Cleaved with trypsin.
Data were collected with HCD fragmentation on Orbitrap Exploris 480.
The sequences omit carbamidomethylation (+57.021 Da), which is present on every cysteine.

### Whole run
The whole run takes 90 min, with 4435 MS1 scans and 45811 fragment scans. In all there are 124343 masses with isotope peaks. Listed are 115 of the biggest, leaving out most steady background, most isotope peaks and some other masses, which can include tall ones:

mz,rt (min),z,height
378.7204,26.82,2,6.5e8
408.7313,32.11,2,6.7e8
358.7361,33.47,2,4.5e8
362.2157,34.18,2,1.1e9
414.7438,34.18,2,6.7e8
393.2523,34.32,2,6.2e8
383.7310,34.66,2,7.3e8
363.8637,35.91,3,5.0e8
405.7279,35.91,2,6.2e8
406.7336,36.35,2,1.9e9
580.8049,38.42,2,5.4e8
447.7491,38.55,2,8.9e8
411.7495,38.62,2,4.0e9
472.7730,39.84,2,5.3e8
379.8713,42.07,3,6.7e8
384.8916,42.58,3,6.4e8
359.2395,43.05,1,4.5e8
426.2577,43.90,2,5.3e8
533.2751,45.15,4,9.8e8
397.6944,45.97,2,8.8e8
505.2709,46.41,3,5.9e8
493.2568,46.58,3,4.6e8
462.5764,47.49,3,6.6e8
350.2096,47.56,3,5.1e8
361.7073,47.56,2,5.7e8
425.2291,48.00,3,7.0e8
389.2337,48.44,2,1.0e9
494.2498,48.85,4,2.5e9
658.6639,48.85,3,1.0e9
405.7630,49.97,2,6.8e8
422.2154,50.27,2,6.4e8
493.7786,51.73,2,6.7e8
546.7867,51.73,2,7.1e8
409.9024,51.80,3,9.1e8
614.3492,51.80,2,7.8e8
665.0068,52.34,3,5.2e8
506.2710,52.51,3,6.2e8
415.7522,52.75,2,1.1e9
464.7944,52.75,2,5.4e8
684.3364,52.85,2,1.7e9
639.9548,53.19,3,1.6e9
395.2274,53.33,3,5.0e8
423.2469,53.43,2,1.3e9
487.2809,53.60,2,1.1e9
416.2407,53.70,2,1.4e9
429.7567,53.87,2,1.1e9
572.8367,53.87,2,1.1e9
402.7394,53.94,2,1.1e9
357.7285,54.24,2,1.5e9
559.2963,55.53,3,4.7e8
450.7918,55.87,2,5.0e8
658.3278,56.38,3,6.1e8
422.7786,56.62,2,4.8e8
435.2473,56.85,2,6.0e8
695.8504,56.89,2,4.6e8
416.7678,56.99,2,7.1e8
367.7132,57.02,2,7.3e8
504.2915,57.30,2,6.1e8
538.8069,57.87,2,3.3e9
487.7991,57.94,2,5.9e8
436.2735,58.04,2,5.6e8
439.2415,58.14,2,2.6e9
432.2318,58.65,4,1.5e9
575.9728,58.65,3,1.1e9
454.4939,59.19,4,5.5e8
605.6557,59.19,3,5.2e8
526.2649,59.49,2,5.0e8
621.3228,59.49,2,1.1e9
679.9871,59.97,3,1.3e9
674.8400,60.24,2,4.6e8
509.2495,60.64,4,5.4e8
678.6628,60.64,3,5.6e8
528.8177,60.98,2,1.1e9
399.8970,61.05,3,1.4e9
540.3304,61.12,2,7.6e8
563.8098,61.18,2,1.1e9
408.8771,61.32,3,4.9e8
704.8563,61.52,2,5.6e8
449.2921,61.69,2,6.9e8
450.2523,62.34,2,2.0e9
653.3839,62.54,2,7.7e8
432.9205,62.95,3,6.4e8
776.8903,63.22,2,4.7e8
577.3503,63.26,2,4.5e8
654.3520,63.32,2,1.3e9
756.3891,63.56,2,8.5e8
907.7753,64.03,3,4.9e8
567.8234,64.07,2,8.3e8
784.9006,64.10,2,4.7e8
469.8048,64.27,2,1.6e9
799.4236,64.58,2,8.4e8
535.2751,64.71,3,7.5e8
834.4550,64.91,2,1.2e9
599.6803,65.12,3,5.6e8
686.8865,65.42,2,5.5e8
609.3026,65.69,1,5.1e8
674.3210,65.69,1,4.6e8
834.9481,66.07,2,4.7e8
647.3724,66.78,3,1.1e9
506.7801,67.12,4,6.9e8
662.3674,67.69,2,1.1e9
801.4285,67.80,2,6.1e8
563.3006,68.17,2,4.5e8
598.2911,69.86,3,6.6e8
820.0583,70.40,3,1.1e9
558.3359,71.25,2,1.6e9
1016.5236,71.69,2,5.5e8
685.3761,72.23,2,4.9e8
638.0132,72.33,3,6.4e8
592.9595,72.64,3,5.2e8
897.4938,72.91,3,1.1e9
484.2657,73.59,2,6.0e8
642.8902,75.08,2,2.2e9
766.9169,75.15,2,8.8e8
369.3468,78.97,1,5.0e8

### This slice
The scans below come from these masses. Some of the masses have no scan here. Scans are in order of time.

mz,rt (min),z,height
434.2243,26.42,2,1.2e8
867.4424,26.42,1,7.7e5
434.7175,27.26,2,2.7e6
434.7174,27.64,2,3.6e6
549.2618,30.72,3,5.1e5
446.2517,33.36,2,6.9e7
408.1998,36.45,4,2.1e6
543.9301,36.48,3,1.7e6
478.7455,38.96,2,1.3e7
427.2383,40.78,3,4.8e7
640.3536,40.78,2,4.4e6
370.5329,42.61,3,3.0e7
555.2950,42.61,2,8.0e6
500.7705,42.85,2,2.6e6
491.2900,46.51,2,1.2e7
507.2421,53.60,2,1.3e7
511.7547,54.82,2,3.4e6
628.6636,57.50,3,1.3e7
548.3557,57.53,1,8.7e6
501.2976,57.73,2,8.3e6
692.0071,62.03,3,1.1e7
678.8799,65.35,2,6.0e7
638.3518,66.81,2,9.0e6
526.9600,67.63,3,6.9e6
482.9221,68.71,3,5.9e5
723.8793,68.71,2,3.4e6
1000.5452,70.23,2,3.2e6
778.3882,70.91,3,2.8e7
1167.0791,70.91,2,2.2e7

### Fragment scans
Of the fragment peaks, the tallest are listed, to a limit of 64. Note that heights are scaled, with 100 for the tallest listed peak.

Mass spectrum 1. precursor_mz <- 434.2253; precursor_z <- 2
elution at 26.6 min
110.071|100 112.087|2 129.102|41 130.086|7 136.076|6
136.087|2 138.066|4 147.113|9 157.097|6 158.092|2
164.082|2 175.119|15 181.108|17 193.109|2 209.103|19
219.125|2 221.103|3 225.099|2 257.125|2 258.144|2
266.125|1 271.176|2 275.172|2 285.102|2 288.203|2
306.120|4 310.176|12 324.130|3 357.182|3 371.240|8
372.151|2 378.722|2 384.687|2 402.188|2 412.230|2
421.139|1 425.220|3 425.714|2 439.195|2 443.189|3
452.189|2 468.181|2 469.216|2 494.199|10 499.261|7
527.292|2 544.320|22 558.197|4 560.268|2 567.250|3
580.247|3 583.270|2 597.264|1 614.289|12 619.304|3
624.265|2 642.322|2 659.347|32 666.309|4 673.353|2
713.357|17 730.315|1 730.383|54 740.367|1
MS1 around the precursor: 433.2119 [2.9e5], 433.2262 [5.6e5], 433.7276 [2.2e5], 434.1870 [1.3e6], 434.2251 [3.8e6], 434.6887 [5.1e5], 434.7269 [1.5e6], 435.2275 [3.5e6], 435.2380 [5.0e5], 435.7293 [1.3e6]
Top candidate: HADQQIR [confident, 99%]
What each peak is:
110.071,H immonium
730.383,y6
659.347,y5
544.320,y4
209.103,b2
713.357,y6-NH3
181.108,a2
175.119,y1
306.120,b3-H2O
580.247,b5
324.130,b3
357.182,y6-NH3²⁺
443.189,int ADQQ
425.220,prec-H2O²⁺
158.092,y1-NH3
527.292,y4-NH3
288.203,y2
372.151,int DQQ
452.189,b4
257.125,int QQ
642.322,y5-NH3
271.176,y2-NH3
425.714,prec-NH3²⁺
112.087,R-NH3 immonium

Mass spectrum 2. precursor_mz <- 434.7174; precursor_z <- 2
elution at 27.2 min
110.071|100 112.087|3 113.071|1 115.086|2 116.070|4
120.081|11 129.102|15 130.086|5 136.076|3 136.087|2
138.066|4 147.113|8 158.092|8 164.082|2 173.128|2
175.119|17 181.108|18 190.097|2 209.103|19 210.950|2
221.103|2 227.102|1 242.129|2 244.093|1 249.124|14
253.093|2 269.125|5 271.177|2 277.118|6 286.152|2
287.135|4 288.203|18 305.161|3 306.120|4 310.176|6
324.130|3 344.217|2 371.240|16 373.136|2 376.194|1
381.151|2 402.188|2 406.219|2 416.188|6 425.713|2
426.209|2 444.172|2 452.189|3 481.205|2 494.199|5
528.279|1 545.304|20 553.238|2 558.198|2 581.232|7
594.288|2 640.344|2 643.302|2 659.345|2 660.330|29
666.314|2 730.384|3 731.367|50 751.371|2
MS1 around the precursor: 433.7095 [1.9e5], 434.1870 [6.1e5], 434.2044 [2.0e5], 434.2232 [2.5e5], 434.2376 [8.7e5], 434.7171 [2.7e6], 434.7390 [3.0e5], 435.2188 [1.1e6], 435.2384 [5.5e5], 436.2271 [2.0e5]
Compared with scan 1, this peptide measures about 0.98 Da heavier. The peaks in common include that scan's b2, b3, b4, y1 and y2. Shifted by that mass: scan 1's b5 to 581.232, y4 to 545.304, y5 to 660.330, y6 to 731.367.
Top candidate: HADQQ(deam)IR [confident, 98%]
What each peak is:
110.071,H immonium
731.367,y6
660.330,y5
545.304,y4
209.103,b2
288.203,y2
181.108,a2
175.119,y1
158.092,y1-NH3
581.232,b5
306.120,b3-H2O
452.189,b4
324.130,b3
112.087,R-NH3 immonium
425.713,prec-H2O²⁺
271.177,y2-NH3
643.302,y5-NH3
444.172,int ADQQ(deam)
553.238,a5
373.136,int DQQ(deam)
244.093,int DQ
528.279,y4-NH3

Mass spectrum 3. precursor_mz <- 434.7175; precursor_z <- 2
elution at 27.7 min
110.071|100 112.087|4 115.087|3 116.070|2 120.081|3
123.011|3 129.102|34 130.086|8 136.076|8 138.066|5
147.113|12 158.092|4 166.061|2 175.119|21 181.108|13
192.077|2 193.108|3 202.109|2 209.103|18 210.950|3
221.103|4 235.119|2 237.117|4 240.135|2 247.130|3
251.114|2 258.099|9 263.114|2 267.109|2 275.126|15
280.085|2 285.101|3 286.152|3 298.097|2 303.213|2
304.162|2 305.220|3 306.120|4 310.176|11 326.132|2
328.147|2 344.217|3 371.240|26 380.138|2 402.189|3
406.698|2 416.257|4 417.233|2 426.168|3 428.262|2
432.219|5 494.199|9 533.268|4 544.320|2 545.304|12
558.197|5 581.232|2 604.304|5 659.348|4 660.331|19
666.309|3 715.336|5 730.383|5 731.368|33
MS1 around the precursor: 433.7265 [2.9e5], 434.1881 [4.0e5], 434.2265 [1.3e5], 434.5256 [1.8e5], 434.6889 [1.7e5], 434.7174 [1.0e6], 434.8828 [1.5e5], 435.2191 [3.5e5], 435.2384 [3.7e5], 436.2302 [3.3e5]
Same precursor as scan 2 and at about the same time. A modification may sit on another residue here, which would move the fragments between the two sites. Recurring here: scan 2's b2, b5, y1, y4, y5 and y6.
Top candidate: HADQ(deam)QIR [probable, 90%] / HADQQ(deam)IR [unlikely, 10%]
What each peak is, assuming the first:
110.071,H immonium
731.368,y6
175.119,y1
660.331,y5
209.103,b2
181.108,a2
545.304,y4
416.257,y3
112.087,R-NH3 immonium
306.120,b3-H2O
158.092,y1-NH3
581.232,b5

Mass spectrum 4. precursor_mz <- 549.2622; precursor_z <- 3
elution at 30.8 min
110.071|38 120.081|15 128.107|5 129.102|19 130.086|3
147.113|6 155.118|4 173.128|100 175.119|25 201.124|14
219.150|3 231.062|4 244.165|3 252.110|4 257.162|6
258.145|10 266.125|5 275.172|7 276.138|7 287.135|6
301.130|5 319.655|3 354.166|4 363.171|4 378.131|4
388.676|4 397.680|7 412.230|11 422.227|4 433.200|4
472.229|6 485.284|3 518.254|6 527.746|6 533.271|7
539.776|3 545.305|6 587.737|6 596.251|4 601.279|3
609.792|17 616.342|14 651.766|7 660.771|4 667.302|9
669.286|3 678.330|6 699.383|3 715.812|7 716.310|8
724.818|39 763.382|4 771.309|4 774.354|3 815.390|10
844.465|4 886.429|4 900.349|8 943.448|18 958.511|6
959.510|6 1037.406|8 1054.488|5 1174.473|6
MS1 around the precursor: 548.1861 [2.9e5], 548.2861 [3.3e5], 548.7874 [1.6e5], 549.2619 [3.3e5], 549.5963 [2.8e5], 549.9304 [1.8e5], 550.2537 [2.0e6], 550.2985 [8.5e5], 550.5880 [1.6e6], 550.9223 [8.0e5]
Top candidate: RQHESSSAM(ox)AEQLR [confident, 99%]
What each peak is:
110.071,H immonium
175.119,y1
616.342,y5
397.680,b7-H2O²⁺
276.138,b4²⁺
545.305,y4
363.171,b6²⁺
433.200,b8-H2O²⁺
354.166,b6-H2O²⁺
422.227,b3
763.382,y6
699.383,y6-CH4SO
319.655,b5²⁺

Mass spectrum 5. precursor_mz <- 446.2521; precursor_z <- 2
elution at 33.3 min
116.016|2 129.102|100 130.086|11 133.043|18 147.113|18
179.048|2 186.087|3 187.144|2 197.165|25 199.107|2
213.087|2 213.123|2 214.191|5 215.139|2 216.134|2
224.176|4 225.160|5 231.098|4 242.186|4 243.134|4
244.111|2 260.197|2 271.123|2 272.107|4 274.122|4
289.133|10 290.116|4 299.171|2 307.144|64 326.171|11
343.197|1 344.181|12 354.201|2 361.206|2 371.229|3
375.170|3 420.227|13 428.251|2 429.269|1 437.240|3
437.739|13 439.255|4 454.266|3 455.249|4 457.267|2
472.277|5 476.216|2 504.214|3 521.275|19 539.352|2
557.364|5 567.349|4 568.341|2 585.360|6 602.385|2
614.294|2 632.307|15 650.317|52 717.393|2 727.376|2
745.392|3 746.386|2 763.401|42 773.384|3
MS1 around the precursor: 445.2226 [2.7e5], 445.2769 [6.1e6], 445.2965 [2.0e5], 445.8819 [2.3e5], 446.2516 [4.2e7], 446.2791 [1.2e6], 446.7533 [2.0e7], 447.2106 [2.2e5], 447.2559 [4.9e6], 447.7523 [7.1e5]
Top candidate: KIETICK [confident, 99%]
What each peak is:
129.102,y1-H2O
307.144,y2
650.317,y5
763.401,y6
521.275,y4
133.043,C(cam) immonium
147.113,y1
632.307,y5-H2O
437.739,prec-NH3²⁺
420.227,y3
344.181,int IET
326.171,int IET-H2O
130.086,y1-NH3
289.133,y2-H2O
585.360,b5
225.160,b2-NH3
214.191,a2
472.277,b4
557.364,a5
243.134,int IE
290.116,y2-NH3
567.349,b5-H2O
242.186,b2
274.122,int IC
455.249,b4-NH3
224.176,b2-H2O
231.098,int ET
745.392,b6
371.229,b3
454.266,b4-H2O
375.170,int TIC
504.214,int ETIC
457.267,int IETI
213.087,int ET-H2O
215.139,int TI
354.201,b3-NH3
187.144,int TI-CO
727.376,b6-H2O
717.393,a6

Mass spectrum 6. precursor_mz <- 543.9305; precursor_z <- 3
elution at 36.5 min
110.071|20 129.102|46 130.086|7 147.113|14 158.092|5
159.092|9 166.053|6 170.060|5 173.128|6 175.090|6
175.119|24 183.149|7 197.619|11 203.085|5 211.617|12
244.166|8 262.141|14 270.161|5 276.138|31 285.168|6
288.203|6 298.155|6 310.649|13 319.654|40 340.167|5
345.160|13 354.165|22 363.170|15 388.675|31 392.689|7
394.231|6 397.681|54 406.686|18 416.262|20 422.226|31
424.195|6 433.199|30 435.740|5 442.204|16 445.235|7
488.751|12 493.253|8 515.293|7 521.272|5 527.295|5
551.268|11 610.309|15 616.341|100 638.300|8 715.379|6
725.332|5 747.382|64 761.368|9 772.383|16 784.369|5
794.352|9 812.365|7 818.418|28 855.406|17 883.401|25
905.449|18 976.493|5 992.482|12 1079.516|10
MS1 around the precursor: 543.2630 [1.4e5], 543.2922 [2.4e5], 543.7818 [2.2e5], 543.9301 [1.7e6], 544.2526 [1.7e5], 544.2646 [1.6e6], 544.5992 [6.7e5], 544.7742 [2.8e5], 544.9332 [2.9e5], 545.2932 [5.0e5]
Against scan 4, this peptide measures about 16.00 Da lighter. The peaks in common include scan 4's b3, b4²⁺, b5²⁺, b6²⁺, y1 and y5. Moved by the same mass: scan 4's y6 to 747.382.
Top candidate: RQHESSSAMAEQLR [confident, 99%]
What each peak is:
616.341,y5
747.382,y6
397.681,b7-H2O²⁺
319.654,b5²⁺
422.226,b3
276.138,b4²⁺
433.199,b8-H2O²⁺
818.418,y7
883.401,b8
175.119,y1
354.165,b6-H2O²⁺
416.262,y3
110.071,H immonium
905.449,y8
406.686,b7²⁺
855.406,a8
442.204,b8²⁺
610.309,a5
363.170,b6²⁺
310.649,b5-H2O²⁺
992.482,y9
211.617,b3²⁺
551.268,b4
1079.516,y10
794.352,b7-H2O
638.300,b5
812.365,b7
288.203,y2
175.090,int AM-CO
394.231,a3
285.168,b2
725.332,b6
784.369,a7
203.085,int AM
527.295,y4-H2O
158.092,y1-NH3

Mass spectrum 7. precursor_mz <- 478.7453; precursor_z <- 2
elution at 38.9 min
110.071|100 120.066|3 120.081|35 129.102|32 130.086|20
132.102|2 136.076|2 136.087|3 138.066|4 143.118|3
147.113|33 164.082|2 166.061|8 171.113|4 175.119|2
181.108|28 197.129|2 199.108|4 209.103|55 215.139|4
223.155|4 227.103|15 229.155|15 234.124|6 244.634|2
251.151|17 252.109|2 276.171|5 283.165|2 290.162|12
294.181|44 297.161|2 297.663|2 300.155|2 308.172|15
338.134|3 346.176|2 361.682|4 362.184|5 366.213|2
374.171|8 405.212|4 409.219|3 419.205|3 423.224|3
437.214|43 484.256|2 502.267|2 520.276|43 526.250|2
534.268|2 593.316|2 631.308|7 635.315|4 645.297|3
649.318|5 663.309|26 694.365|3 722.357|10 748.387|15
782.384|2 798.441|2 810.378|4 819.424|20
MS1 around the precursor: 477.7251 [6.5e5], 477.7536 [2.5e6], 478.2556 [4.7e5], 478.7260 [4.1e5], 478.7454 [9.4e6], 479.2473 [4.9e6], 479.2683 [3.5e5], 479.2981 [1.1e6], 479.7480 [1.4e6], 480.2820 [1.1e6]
Top candidate: HAVEPEFK [confident, 99%]
What each peak is:
110.071,H immonium
209.103,b2
294.181,y2
520.276,y4
437.214,b4
120.081,F immonium
147.113,y1
129.102,y1-H2O
181.108,a2
663.309,b6
819.424,y7
130.086,y1-NH3
308.172,b3
227.103,int EP
748.387,y6
290.162,b3-H2O
374.171,int PEF
631.308,y5-H2O
649.318,y5
276.171,y2-H2O
635.315,a6
199.108,int EP-CO
810.378,b7
405.212,y3-H2O
171.113,int AV
645.297,b6-H2O
143.118,int AV-CO
409.219,a4
419.205,b4-H2O
423.224,y3
534.268,b5
300.155,int AVE
782.384,a7
502.267,y4-H2O

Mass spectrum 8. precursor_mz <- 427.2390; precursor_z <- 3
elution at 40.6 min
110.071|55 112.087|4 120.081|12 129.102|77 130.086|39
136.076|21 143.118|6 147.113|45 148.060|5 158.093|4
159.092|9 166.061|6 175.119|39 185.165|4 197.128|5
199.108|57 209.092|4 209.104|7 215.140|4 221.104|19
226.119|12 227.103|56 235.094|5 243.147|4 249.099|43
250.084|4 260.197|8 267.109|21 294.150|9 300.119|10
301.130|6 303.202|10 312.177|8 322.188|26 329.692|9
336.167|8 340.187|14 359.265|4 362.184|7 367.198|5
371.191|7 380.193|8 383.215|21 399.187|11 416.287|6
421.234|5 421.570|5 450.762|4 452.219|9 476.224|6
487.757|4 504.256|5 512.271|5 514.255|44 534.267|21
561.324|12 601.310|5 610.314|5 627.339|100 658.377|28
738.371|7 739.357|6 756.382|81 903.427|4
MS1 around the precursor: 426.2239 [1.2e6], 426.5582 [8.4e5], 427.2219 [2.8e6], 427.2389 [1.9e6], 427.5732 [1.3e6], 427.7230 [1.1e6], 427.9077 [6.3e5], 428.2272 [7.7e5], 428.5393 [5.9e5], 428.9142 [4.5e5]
Top candidate: EHINKPSDVLK [confident, 99%]
What each peak is:
129.102,y1-H2O
110.071,H immonium
147.113,y1
249.099,b2-H2O
130.086,y1-NH3
658.377,y6
267.109,b2
561.324,y5
399.187,int PSDV
300.119,int PSD
329.692,y6²⁺
452.219,b8-H2O²⁺
380.193,b3
260.197,y2
362.184,b3-H2O
476.224,b4-H2O
421.570,prec-H2O³⁺+i
512.271,int PSDVL
421.234,prec-H2O³⁺
359.265,y3
903.427,b8-H2O
450.762,y8²⁺

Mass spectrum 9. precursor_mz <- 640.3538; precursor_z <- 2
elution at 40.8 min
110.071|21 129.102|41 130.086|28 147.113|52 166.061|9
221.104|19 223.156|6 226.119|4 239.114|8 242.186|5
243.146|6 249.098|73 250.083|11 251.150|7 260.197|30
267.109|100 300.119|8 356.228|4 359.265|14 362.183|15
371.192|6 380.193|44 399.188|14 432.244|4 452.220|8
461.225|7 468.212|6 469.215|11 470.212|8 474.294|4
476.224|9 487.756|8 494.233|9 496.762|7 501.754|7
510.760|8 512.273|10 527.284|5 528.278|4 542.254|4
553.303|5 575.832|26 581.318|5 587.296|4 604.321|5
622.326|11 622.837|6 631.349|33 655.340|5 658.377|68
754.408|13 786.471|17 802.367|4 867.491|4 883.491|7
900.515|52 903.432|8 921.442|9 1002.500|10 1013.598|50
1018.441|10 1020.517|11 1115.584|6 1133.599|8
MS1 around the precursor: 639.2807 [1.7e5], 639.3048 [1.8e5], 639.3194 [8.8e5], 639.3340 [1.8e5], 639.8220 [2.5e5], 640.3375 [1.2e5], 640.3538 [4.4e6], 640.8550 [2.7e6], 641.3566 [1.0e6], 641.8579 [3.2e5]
The same neutral mass as scan 8, in a different charge state and at about the same time. Shared peaks include scan 8's b2, b3, y1, y2, y3 and y6.
Top candidate: EHINKPSDVLK [confident, 99%]
What each peak is:
267.109,b2
249.098,b2-H2O
658.377,y6
147.113,y1
900.515,y8
1013.598,y9
380.193,b3
129.102,y1-H2O
631.349,prec-H2O²⁺
260.197,y2
130.086,y1-NH3
575.832,y10²⁺
110.071,H immonium
786.471,y7
362.183,b3-H2O
399.188,int PSDV
359.265,y3
1020.517,b9
622.326,b5
1002.500,b9-H2O
512.273,int PSDVL
476.224,b4-H2O
494.233,b4
921.442,b8
300.119,int PSD
452.220,b8-H2O²⁺
239.114,a2
1133.599,b10
510.760,b9²⁺
903.432,b8-H2O
251.150,int HI
501.754,b9-H2O²⁺
461.225,b8²⁺
883.491,y8-NH3
223.156,int HI-CO
243.146,int NK
1115.584,b10-H2O
604.321,b5-H2O
242.186,y2-H2O
474.294,y4
356.228,int INK

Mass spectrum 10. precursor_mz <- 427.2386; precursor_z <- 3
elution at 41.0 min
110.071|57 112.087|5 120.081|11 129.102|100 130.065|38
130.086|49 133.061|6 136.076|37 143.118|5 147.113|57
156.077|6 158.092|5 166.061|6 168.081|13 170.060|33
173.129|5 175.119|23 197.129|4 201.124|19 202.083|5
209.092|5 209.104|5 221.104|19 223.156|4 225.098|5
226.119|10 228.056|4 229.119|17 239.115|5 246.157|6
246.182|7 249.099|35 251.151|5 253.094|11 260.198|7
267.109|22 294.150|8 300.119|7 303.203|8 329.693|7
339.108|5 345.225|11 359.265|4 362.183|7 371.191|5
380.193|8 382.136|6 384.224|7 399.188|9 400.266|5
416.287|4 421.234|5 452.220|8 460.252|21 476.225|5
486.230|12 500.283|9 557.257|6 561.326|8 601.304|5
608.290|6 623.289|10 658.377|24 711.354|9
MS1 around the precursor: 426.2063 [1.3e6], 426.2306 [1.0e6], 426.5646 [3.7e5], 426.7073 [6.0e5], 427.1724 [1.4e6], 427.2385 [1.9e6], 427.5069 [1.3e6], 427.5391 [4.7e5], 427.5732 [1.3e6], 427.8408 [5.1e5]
The same neutral mass as scan 9, at another charge and at about the same time. The peaks in common include scan 9's b2, b3, y1, y2, y3 and y6.
Top candidate: EHINKPSDVLK [confident, 99%]
What each peak is:
129.102,y1-H2O
110.071,H immonium
147.113,y1
130.086,y1-NH3
249.099,b2-H2O
658.377,y6
267.109,b2
399.188,int PSDV
561.326,y5
380.193,b3
452.220,b8-H2O²⁺
329.693,y6²⁺
260.198,y2
384.224,y10³⁺
300.119,int PSD
362.183,b3-H2O
239.115,a2
476.225,b4-H2O
421.234,prec-H2O³⁺
359.265,y3

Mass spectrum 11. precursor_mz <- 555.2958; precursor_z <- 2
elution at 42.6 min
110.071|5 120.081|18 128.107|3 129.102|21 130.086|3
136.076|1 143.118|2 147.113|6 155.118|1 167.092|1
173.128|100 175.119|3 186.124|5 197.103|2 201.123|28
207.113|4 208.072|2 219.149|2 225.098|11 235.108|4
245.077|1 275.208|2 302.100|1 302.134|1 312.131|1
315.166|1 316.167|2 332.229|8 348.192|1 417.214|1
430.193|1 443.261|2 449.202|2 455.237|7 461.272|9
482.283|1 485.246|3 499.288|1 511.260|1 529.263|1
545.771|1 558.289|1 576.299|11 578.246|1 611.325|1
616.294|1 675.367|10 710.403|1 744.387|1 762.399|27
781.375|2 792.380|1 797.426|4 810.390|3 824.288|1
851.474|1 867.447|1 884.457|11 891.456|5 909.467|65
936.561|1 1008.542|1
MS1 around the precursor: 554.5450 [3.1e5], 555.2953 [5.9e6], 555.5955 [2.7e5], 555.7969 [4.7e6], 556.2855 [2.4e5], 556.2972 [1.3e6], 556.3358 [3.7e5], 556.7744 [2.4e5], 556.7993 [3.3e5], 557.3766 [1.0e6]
Top candidate: TVFSVDEGKK [confident, 99%]
What each peak is:
173.128,a2
909.467,y8
201.123,b2
762.399,y7
129.102,y1-H2O
120.081,F immonium
576.299,y5
675.367,y6
461.272,y4
332.229,y3
455.237,y8²⁺
147.113,y1
186.124,int GK
891.456,y8-H2O
235.108,int FS
207.113,int FS-CO
130.086,y1-NH3
275.208,y2
443.261,y4-H2O
449.202,int FSVD
315.166,int EGK
744.387,y7-H2O
348.192,b3
245.077,int DE
430.193,int DEGK
302.100,int DEG
1008.542,y9
558.289,y5-H2O
302.134,int SVD
417.214,b4-H2O

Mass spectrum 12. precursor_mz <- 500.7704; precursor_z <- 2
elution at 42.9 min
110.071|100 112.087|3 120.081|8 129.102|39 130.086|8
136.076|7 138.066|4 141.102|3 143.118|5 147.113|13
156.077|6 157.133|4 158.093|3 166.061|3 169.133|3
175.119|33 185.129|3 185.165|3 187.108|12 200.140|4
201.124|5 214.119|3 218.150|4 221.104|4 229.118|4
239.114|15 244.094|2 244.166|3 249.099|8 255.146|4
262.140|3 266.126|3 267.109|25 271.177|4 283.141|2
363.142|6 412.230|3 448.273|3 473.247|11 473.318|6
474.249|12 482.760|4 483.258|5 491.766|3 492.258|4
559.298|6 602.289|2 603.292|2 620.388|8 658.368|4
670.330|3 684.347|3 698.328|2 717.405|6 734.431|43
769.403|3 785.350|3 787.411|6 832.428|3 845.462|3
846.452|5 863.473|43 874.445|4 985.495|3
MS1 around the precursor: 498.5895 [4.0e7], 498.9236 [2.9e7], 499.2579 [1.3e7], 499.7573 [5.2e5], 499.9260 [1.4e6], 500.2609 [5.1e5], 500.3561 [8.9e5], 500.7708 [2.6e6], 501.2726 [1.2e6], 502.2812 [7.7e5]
Top candidate: HENFGLKR [confident, 99%]
What each peak is:
110.071,H immonium
863.473,y7
734.431,y6
175.119,y1
267.109,b2
239.114,a2
620.388,y5
249.099,b2-H2O
120.081,F immonium
363.142,b3-H2O
473.318,y4
717.405,y6-NH3
846.452,y7-NH3
492.258,prec-NH3²⁺
158.093,y1-NH3
845.462,y7-H2O
670.330,a6
112.087,R-NH3 immonium
491.766,prec-H2O²⁺
244.094,int EN
698.328,b6

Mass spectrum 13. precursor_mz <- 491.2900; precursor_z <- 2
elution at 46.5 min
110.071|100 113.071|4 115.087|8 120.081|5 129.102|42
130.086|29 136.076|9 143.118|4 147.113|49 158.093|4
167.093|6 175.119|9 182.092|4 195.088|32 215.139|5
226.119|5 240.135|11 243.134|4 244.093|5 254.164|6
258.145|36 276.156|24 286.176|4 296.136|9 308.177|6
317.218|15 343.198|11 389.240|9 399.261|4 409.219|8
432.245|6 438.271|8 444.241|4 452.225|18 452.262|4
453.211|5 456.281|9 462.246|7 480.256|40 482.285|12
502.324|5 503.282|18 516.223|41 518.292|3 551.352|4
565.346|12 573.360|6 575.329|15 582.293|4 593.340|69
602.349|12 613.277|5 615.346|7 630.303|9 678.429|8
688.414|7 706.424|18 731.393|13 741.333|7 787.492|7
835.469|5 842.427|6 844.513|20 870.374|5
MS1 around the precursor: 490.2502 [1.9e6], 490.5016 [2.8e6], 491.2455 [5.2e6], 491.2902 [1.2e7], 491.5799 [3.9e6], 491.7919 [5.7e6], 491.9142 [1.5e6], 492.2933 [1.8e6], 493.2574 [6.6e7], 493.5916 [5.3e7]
Top candidate: HGTIALIEK [confident, 99%]
What each peak is:
110.071,H immonium
593.340,b6
147.113,y1
129.102,y1-H2O
480.256,b5
258.145,y2-H2O
195.088,b2
130.086,y1-NH3
276.156,y2
844.513,y8
706.424,b7
575.329,b6-H2O
565.346,a6
482.285,prec-H2O²⁺
343.198,int GTIA
389.240,y3
296.136,b3
678.429,a7
409.219,b4
787.492,y7
462.246,b5-H2O
688.414,b7-H2O
573.360,y5
167.093,a2
835.469,b8
502.324,y4
215.139,int TI
399.261,int TIAL
243.134,int IE
286.176,int TIA
452.262,a5
Another precursor seems to contribute: RPM(ox)DPQEVADGLK (3+, m/z 491.25): y3 317.218, y4 432.245, y5 503.282, b4 516.223, y6 602.349, b5 613.277, y7 731.393, b6 741.333, b7 870.374

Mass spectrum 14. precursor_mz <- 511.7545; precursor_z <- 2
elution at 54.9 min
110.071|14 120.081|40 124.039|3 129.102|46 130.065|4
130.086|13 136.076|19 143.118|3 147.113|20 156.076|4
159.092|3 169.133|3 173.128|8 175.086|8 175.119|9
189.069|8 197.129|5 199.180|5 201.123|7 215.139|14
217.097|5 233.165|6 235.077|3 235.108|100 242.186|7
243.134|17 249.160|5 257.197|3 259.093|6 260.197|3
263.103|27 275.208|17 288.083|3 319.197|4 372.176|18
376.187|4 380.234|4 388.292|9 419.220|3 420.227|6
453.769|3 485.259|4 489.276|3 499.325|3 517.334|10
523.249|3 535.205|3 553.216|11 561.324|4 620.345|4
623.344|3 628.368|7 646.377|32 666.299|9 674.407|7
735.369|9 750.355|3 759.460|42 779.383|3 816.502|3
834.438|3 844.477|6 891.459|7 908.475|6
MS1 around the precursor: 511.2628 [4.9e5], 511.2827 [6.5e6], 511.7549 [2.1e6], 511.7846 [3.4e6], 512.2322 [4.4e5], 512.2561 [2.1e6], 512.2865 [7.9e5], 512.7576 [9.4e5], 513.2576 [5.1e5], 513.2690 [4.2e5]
Top candidate: MGVDSICIK [probable, 90%]
What each peak is:
129.102,y1-H2O
147.113,y1
130.086,y1-NH3
735.369,y6
189.069,b2
891.459,y8
242.186,y2-H2O
420.227,y3
620.345,y5
834.438,y7
260.197,y2
Another precursor seems to contribute: DFLEEIKK (2+, m/z 511.28): b2 263.103, y2 275.208, b3 376.187, y3 388.292, y4 517.334, y5 646.377, y6 759.460

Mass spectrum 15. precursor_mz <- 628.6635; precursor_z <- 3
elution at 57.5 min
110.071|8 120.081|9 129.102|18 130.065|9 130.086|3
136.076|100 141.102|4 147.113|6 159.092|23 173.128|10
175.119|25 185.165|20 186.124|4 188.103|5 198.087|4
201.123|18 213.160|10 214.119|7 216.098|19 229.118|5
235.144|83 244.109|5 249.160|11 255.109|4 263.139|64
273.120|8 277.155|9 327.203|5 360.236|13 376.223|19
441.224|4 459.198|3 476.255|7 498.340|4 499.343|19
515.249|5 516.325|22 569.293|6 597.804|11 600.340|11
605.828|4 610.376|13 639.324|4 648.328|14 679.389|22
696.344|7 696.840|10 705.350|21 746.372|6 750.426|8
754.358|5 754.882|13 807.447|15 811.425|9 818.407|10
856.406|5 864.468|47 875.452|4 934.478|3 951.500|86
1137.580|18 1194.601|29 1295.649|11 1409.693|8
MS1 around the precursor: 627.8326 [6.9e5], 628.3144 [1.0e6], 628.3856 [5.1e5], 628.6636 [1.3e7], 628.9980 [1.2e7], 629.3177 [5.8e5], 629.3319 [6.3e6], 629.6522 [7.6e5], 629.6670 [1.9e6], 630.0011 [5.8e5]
Top candidate: VYLVNTGWSGGAYGVGKR [confident, 99%]
What each peak is:
136.076,Y immonium
951.500,y10
235.144,a2
263.139,b2
864.468,y9
1194.601,y12
175.119,y1
159.092,W immonium
516.325,y5
679.389,y6
705.350,y14²⁺
185.165,int LV-CO
376.223,b3
216.098,int NT
1137.580,y11
807.447,y8
648.328,y13²⁺
754.882,y15²⁺
360.236,y3
597.804,y12²⁺
1295.649,y13
249.160,int YL-CO
696.840,y14-NH3²⁺
213.160,int LV
277.155,int YL
811.425,y16²⁺
1409.693,y14
273.120,int NTG
750.426,y7
696.344,y14-H2O²⁺
214.119,int VN
476.255,y10²⁺
569.293,y11²⁺
746.372,y15-NH3²⁺
188.103,int NT-CO
244.109,int GW
327.203,int LVN
639.324,y13-H2O²⁺
186.124,int GK
198.087,int NT-H2O
255.109,int NTG-H2O
459.198,int NTGW
934.478,y10-NH3

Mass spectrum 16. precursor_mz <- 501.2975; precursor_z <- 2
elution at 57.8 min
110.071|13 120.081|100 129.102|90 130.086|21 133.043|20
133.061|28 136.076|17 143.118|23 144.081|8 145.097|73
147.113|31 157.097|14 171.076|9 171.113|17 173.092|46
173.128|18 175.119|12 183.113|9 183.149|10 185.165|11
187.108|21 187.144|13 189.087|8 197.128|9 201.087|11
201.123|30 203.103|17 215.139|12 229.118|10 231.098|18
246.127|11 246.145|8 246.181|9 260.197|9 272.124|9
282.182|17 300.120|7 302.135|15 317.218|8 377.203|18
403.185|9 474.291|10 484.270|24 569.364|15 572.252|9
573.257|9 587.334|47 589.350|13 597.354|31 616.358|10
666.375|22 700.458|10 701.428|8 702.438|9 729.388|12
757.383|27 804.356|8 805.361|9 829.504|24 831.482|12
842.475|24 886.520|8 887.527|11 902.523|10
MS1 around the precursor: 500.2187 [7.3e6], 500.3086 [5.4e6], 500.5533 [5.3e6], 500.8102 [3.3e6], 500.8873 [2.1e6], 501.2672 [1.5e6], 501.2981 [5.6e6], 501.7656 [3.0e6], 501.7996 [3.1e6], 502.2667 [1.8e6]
Top candidate: VAEILSEIK [probable, 90%]
What each peak is:
129.102,y1-H2O
147.113,y1
143.118,a2
130.086,y1-NH3
171.113,b2
589.350,y5
831.482,y7
902.523,y8
702.438,y6
260.197,y2

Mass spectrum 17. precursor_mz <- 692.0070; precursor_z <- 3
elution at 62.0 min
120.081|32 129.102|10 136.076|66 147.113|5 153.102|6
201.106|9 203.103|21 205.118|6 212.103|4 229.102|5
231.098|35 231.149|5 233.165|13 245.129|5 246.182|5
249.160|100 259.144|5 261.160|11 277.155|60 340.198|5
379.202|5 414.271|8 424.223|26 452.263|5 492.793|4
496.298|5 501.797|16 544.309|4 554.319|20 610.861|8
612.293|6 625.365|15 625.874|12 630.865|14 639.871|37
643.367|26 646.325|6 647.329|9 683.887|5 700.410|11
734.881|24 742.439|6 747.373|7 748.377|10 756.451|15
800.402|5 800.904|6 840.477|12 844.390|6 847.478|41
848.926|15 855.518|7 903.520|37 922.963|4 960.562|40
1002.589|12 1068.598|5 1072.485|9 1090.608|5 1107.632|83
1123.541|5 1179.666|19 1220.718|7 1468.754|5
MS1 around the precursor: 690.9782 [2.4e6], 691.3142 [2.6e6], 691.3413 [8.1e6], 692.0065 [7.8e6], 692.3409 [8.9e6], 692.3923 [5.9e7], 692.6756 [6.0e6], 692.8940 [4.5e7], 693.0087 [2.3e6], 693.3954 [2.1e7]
Top candidate: TEFPMPNFDRVDPNPAVK [probable, 90%]
What each peak is:
231.098,b2
120.081,F immonium
734.881,y13²⁺
203.103,a2
848.926,y15²⁺
625.365,y6
129.102,y1-H2O
414.271,y4
800.904,y14²⁺+i
800.402,y14²⁺
147.113,y1
1468.754,y13
246.182,y2

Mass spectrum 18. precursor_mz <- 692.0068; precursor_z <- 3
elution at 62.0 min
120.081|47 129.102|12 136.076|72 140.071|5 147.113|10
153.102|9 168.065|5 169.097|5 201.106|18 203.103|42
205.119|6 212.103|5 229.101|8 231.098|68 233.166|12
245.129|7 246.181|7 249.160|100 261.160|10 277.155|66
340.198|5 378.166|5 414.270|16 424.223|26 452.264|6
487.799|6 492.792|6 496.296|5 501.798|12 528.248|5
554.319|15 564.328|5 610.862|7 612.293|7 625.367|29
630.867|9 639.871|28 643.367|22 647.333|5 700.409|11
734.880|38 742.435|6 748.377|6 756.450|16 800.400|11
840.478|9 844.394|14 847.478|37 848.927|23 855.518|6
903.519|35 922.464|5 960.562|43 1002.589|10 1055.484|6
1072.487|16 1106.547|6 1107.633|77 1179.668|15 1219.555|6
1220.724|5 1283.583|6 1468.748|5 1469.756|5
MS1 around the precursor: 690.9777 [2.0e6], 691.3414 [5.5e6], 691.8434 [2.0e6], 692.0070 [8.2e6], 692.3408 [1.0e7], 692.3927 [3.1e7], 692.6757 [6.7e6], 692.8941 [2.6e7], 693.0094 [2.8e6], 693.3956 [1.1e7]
The same precursor as scan 17 and at about the same time. Shared peaks include that scan's y1, y2, y4, y6, y13, y13²⁺, y14²⁺ and y15²⁺.
Top candidate: TEFPMPNFDRVDPNPAVK [probable, 90%]
What each peak is:
231.098,b2
120.081,F immonium
203.103,a2
734.880,y13²⁺
625.367,y6
848.927,y15²⁺
414.270,y4
129.102,y1-H2O
800.400,y14²⁺
147.113,y1
246.181,y2
1469.756,y13+i
1468.748,y13
922.464,y16²⁺
378.166,b3

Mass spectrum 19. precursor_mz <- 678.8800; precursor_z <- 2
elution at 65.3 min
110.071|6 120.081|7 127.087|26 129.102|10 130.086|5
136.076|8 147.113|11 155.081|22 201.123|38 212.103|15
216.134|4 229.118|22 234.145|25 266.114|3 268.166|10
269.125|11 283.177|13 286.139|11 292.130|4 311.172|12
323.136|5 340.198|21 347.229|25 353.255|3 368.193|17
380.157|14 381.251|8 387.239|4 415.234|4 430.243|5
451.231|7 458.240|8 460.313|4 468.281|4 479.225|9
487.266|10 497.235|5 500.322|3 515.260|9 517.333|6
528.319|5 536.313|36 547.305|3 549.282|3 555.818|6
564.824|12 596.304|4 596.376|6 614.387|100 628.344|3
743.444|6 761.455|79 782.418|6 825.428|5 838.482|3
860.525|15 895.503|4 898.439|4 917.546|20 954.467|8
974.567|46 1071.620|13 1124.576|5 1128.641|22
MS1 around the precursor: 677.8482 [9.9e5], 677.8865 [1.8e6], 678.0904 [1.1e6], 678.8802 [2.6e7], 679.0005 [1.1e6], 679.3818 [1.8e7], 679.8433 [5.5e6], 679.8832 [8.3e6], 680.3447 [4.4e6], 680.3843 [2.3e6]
Top candidate: VEGPGGVFPGILSK [confident, 99%]
What each peak is:
614.387,y6
761.455,y7
974.567,y10
201.123,a2
536.313,y11²⁺
127.087,int GP-CO
347.229,y3
234.145,y2
229.118,b2
1128.641,y12
155.081,int GP
917.546,y9
212.103,int GPG
860.525,y8
1071.620,y11
311.172,int PGGV
564.824,y12²⁺
269.125,int GPGG
147.113,y1
286.139,b3
268.166,int PGI
129.102,y1-H2O
479.225,b6-H2O
458.240,int PGGVF
381.251,int PGIL
120.081,F immonium
517.333,y5
596.376,y6-H2O
743.444,y7-H2O
555.818,y12-H2O²⁺
130.086,y1-NH3
497.235,b6
415.234,int FPGI
596.304,b7
468.281,int PGILS
460.313,y4
216.134,y2-H2O
Another precursor seems to contribute: YAGIEYIAAMTR (2+, m/z 679.84): b3 292.130, y5 549.282, y7 825.428, y8 954.467, y10 1124.576

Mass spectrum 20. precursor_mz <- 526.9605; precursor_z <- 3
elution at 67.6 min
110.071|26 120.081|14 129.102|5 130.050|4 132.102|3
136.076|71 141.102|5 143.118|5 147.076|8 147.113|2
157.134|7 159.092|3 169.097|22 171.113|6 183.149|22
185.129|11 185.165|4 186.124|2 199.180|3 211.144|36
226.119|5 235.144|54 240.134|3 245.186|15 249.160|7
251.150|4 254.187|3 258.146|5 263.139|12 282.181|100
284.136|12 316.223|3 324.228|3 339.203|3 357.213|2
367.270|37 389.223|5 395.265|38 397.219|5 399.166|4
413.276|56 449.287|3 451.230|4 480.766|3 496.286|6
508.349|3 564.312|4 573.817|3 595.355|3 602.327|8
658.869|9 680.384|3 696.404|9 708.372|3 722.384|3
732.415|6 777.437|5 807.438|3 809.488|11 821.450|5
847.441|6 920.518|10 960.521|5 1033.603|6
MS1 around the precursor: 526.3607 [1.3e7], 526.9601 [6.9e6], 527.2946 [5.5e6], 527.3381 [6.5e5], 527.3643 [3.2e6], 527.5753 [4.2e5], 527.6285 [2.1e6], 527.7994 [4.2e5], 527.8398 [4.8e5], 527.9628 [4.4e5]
Top candidate: YVLGSVLDHVVLHQ [confident, 99%]
What each peak is:
136.076,Y immonium
235.144,a2
110.071,H immonium
263.139,b2
284.136,y2
658.869,y12²⁺
147.076,y1
602.327,y11²⁺
496.286,y4
397.219,y3
960.521,y8
258.146,int LGS
130.050,y1-NH3
451.230,int DHVV
240.134,y4-NH3²⁺
595.355,y5
480.766,y8²⁺
573.817,y10²⁺
449.287,int HVVL
357.213,int VLGS

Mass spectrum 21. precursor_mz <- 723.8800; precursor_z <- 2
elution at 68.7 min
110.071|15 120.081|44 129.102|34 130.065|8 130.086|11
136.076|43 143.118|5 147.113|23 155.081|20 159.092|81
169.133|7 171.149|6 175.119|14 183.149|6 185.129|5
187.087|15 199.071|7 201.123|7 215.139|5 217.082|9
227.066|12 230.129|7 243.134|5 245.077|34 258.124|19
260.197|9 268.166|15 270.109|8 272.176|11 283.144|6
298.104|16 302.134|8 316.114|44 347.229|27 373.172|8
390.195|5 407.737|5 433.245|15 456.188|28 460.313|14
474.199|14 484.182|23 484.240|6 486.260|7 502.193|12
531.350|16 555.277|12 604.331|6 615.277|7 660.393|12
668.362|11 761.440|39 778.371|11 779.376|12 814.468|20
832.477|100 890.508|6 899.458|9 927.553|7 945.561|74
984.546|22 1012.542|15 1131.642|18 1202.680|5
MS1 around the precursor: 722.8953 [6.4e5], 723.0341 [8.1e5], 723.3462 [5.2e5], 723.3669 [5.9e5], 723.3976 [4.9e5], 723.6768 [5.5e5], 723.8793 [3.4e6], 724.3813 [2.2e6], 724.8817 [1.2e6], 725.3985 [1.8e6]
Top candidate: EDAWLATEALSLK [confident, 99%]
What each peak is:
832.477,y8
159.092,W immonium
945.561,y9
316.114,b3
761.440,y7
129.102,y1-H2O
245.077,b2
347.229,y3
484.182,b4-H2O
147.113,y1
814.468,y8-H2O
258.124,int AW
1131.642,y10
298.104,b3-H2O
531.350,y5
474.199,a4
460.313,y4
227.066,b2-H2O
660.393,y6
502.193,b4
130.086,y1-NH3
217.082,a2
260.197,y2
302.134,int ATE
373.172,int ATEA
927.553,y9-H2O
615.277,b5
230.129,int AW-CO
201.123,int LS
407.737,y8-H2O²⁺
185.129,int LA
1202.680,y11

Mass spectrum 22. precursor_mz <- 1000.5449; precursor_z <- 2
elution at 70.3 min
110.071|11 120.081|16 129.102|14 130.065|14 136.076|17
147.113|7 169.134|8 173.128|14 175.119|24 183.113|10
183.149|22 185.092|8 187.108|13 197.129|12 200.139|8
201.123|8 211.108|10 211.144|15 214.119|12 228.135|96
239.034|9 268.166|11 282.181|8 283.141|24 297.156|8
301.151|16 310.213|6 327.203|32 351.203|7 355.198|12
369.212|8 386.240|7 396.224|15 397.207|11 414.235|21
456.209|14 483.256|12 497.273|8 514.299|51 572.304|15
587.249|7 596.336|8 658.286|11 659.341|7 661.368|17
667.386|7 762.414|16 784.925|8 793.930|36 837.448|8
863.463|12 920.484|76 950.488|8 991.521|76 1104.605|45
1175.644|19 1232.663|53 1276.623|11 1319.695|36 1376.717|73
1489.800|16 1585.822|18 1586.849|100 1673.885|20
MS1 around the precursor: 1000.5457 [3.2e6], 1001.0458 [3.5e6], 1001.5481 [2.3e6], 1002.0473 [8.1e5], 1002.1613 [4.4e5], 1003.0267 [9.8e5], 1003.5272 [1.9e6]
Top candidate: LNVSPLGSGALAGTTFPLER [confident, 99%]
What each peak is:
1586.849,y16
228.135,b2
920.484,y8
991.521,y9
1376.717,y14
1232.663,y12
514.299,y4
1104.605,y10
793.930,y16²⁺
1319.695,y13
327.203,b3
283.141,int NVS-H2O
175.119,y1
183.149,int PL-CO
414.235,b4
1673.885,y17
1175.644,y11
661.368,y5
762.414,y6
301.151,int NVS
120.081,F immonium
1489.800,y15
396.224,b4-H2O
211.144,int PL
187.108,int VS
355.198,int SPLG
863.463,y7
483.256,int PLGSGA
214.119,int NV
397.207,b4-NH3
268.166,int PLG
211.108,b2-NH3
185.092,int SP
497.273,y4-NH3
784.925,y16-H2O²⁺
200.139,a2
837.448,y17²⁺
386.240,a4

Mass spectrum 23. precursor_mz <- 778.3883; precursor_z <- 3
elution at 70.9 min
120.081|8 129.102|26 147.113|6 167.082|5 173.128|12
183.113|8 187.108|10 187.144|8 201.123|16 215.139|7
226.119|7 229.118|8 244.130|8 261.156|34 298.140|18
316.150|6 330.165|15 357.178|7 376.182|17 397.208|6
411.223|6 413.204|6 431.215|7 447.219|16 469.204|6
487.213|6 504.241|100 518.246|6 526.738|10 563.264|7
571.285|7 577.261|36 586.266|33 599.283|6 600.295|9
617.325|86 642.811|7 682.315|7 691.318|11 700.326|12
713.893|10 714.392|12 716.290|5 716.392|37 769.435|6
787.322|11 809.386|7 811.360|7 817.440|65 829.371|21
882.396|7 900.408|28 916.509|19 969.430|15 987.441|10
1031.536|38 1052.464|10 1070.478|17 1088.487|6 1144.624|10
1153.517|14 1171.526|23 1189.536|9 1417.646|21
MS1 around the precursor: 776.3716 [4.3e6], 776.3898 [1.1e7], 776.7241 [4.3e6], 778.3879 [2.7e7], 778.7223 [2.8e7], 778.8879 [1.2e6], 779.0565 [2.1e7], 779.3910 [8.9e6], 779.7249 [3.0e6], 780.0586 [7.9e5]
Top candidate: LPDSWTEASTTLDVTVLGADNK [probable, 95%]
What each peak is:
504.241,y5
617.325,y6
817.440,y8
1031.536,y10
716.392,y7
261.156,y2
900.408,b8
129.102,y1-H2O
1171.526,b11-H2O
829.371,b7
1417.646,b13
916.509,y9
298.140,int DVT-H2O
1070.478,b10-H2O
376.182,y3
447.219,y4
201.123,int VT
969.430,b9-H2O
330.165,int TLD
173.128,int VT-CO
700.326,b6
987.441,b9
1144.624,y11
1189.536,b11
600.295,y6-NH3
187.144,int TL-CO
244.130,y2-NH3
183.113,int VT-H2O
229.118,int LD
682.315,b6-H2O
215.139,int TL
571.285,a5
882.396,b8-H2O
357.178,int LGAD
431.215,int TTLD
811.360,b7-H2O
147.113,y1
316.150,int DVT
1088.487,b10
487.213,y5-NH3
599.283,b5
413.204,b4
716.290,int PDSWTE

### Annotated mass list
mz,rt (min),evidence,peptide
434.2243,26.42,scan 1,HADQQIR
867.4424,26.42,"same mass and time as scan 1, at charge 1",HADQQIR
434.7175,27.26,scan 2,HADQQ(deam)IR
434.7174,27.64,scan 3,HADQ(deam)QIR (site uncertain)
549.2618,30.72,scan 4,RQHESSSAM(ox)AEQLR
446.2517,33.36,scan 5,KIETICK
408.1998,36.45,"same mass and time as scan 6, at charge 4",RQHESSSAMAEQLR
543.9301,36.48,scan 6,RQHESSSAMAEQLR
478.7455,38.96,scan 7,HAVEPEFK
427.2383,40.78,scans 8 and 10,EHINKPSDVLK
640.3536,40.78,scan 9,EHINKPSDVLK
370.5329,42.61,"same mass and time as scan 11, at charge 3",TVFSVDEGKK
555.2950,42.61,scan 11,TVFSVDEGKK
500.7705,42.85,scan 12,HENFGLKR
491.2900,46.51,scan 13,HGTIALIEK
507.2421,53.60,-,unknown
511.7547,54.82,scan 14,MGVDSICIK
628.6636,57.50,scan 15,VYLVNTGWSGGAYGVGKR
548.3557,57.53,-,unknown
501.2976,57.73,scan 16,VAEILSEIK
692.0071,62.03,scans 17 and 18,TEFPMPNFDRVDPNPAVK
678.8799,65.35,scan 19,VEGPGGVFPGILSK
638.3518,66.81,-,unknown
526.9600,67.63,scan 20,YVLGSVLDHVVLHQ
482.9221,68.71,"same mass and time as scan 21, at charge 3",EDAWLATEALSLK
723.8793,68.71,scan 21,EDAWLATEALSLK
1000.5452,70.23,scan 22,LNVSPLGSGALAGTTFPLER
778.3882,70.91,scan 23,LPDSWTEASTTLDVTVLGADNK
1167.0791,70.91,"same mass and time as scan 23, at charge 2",LPDSWTEASTTLDVTVLGADNK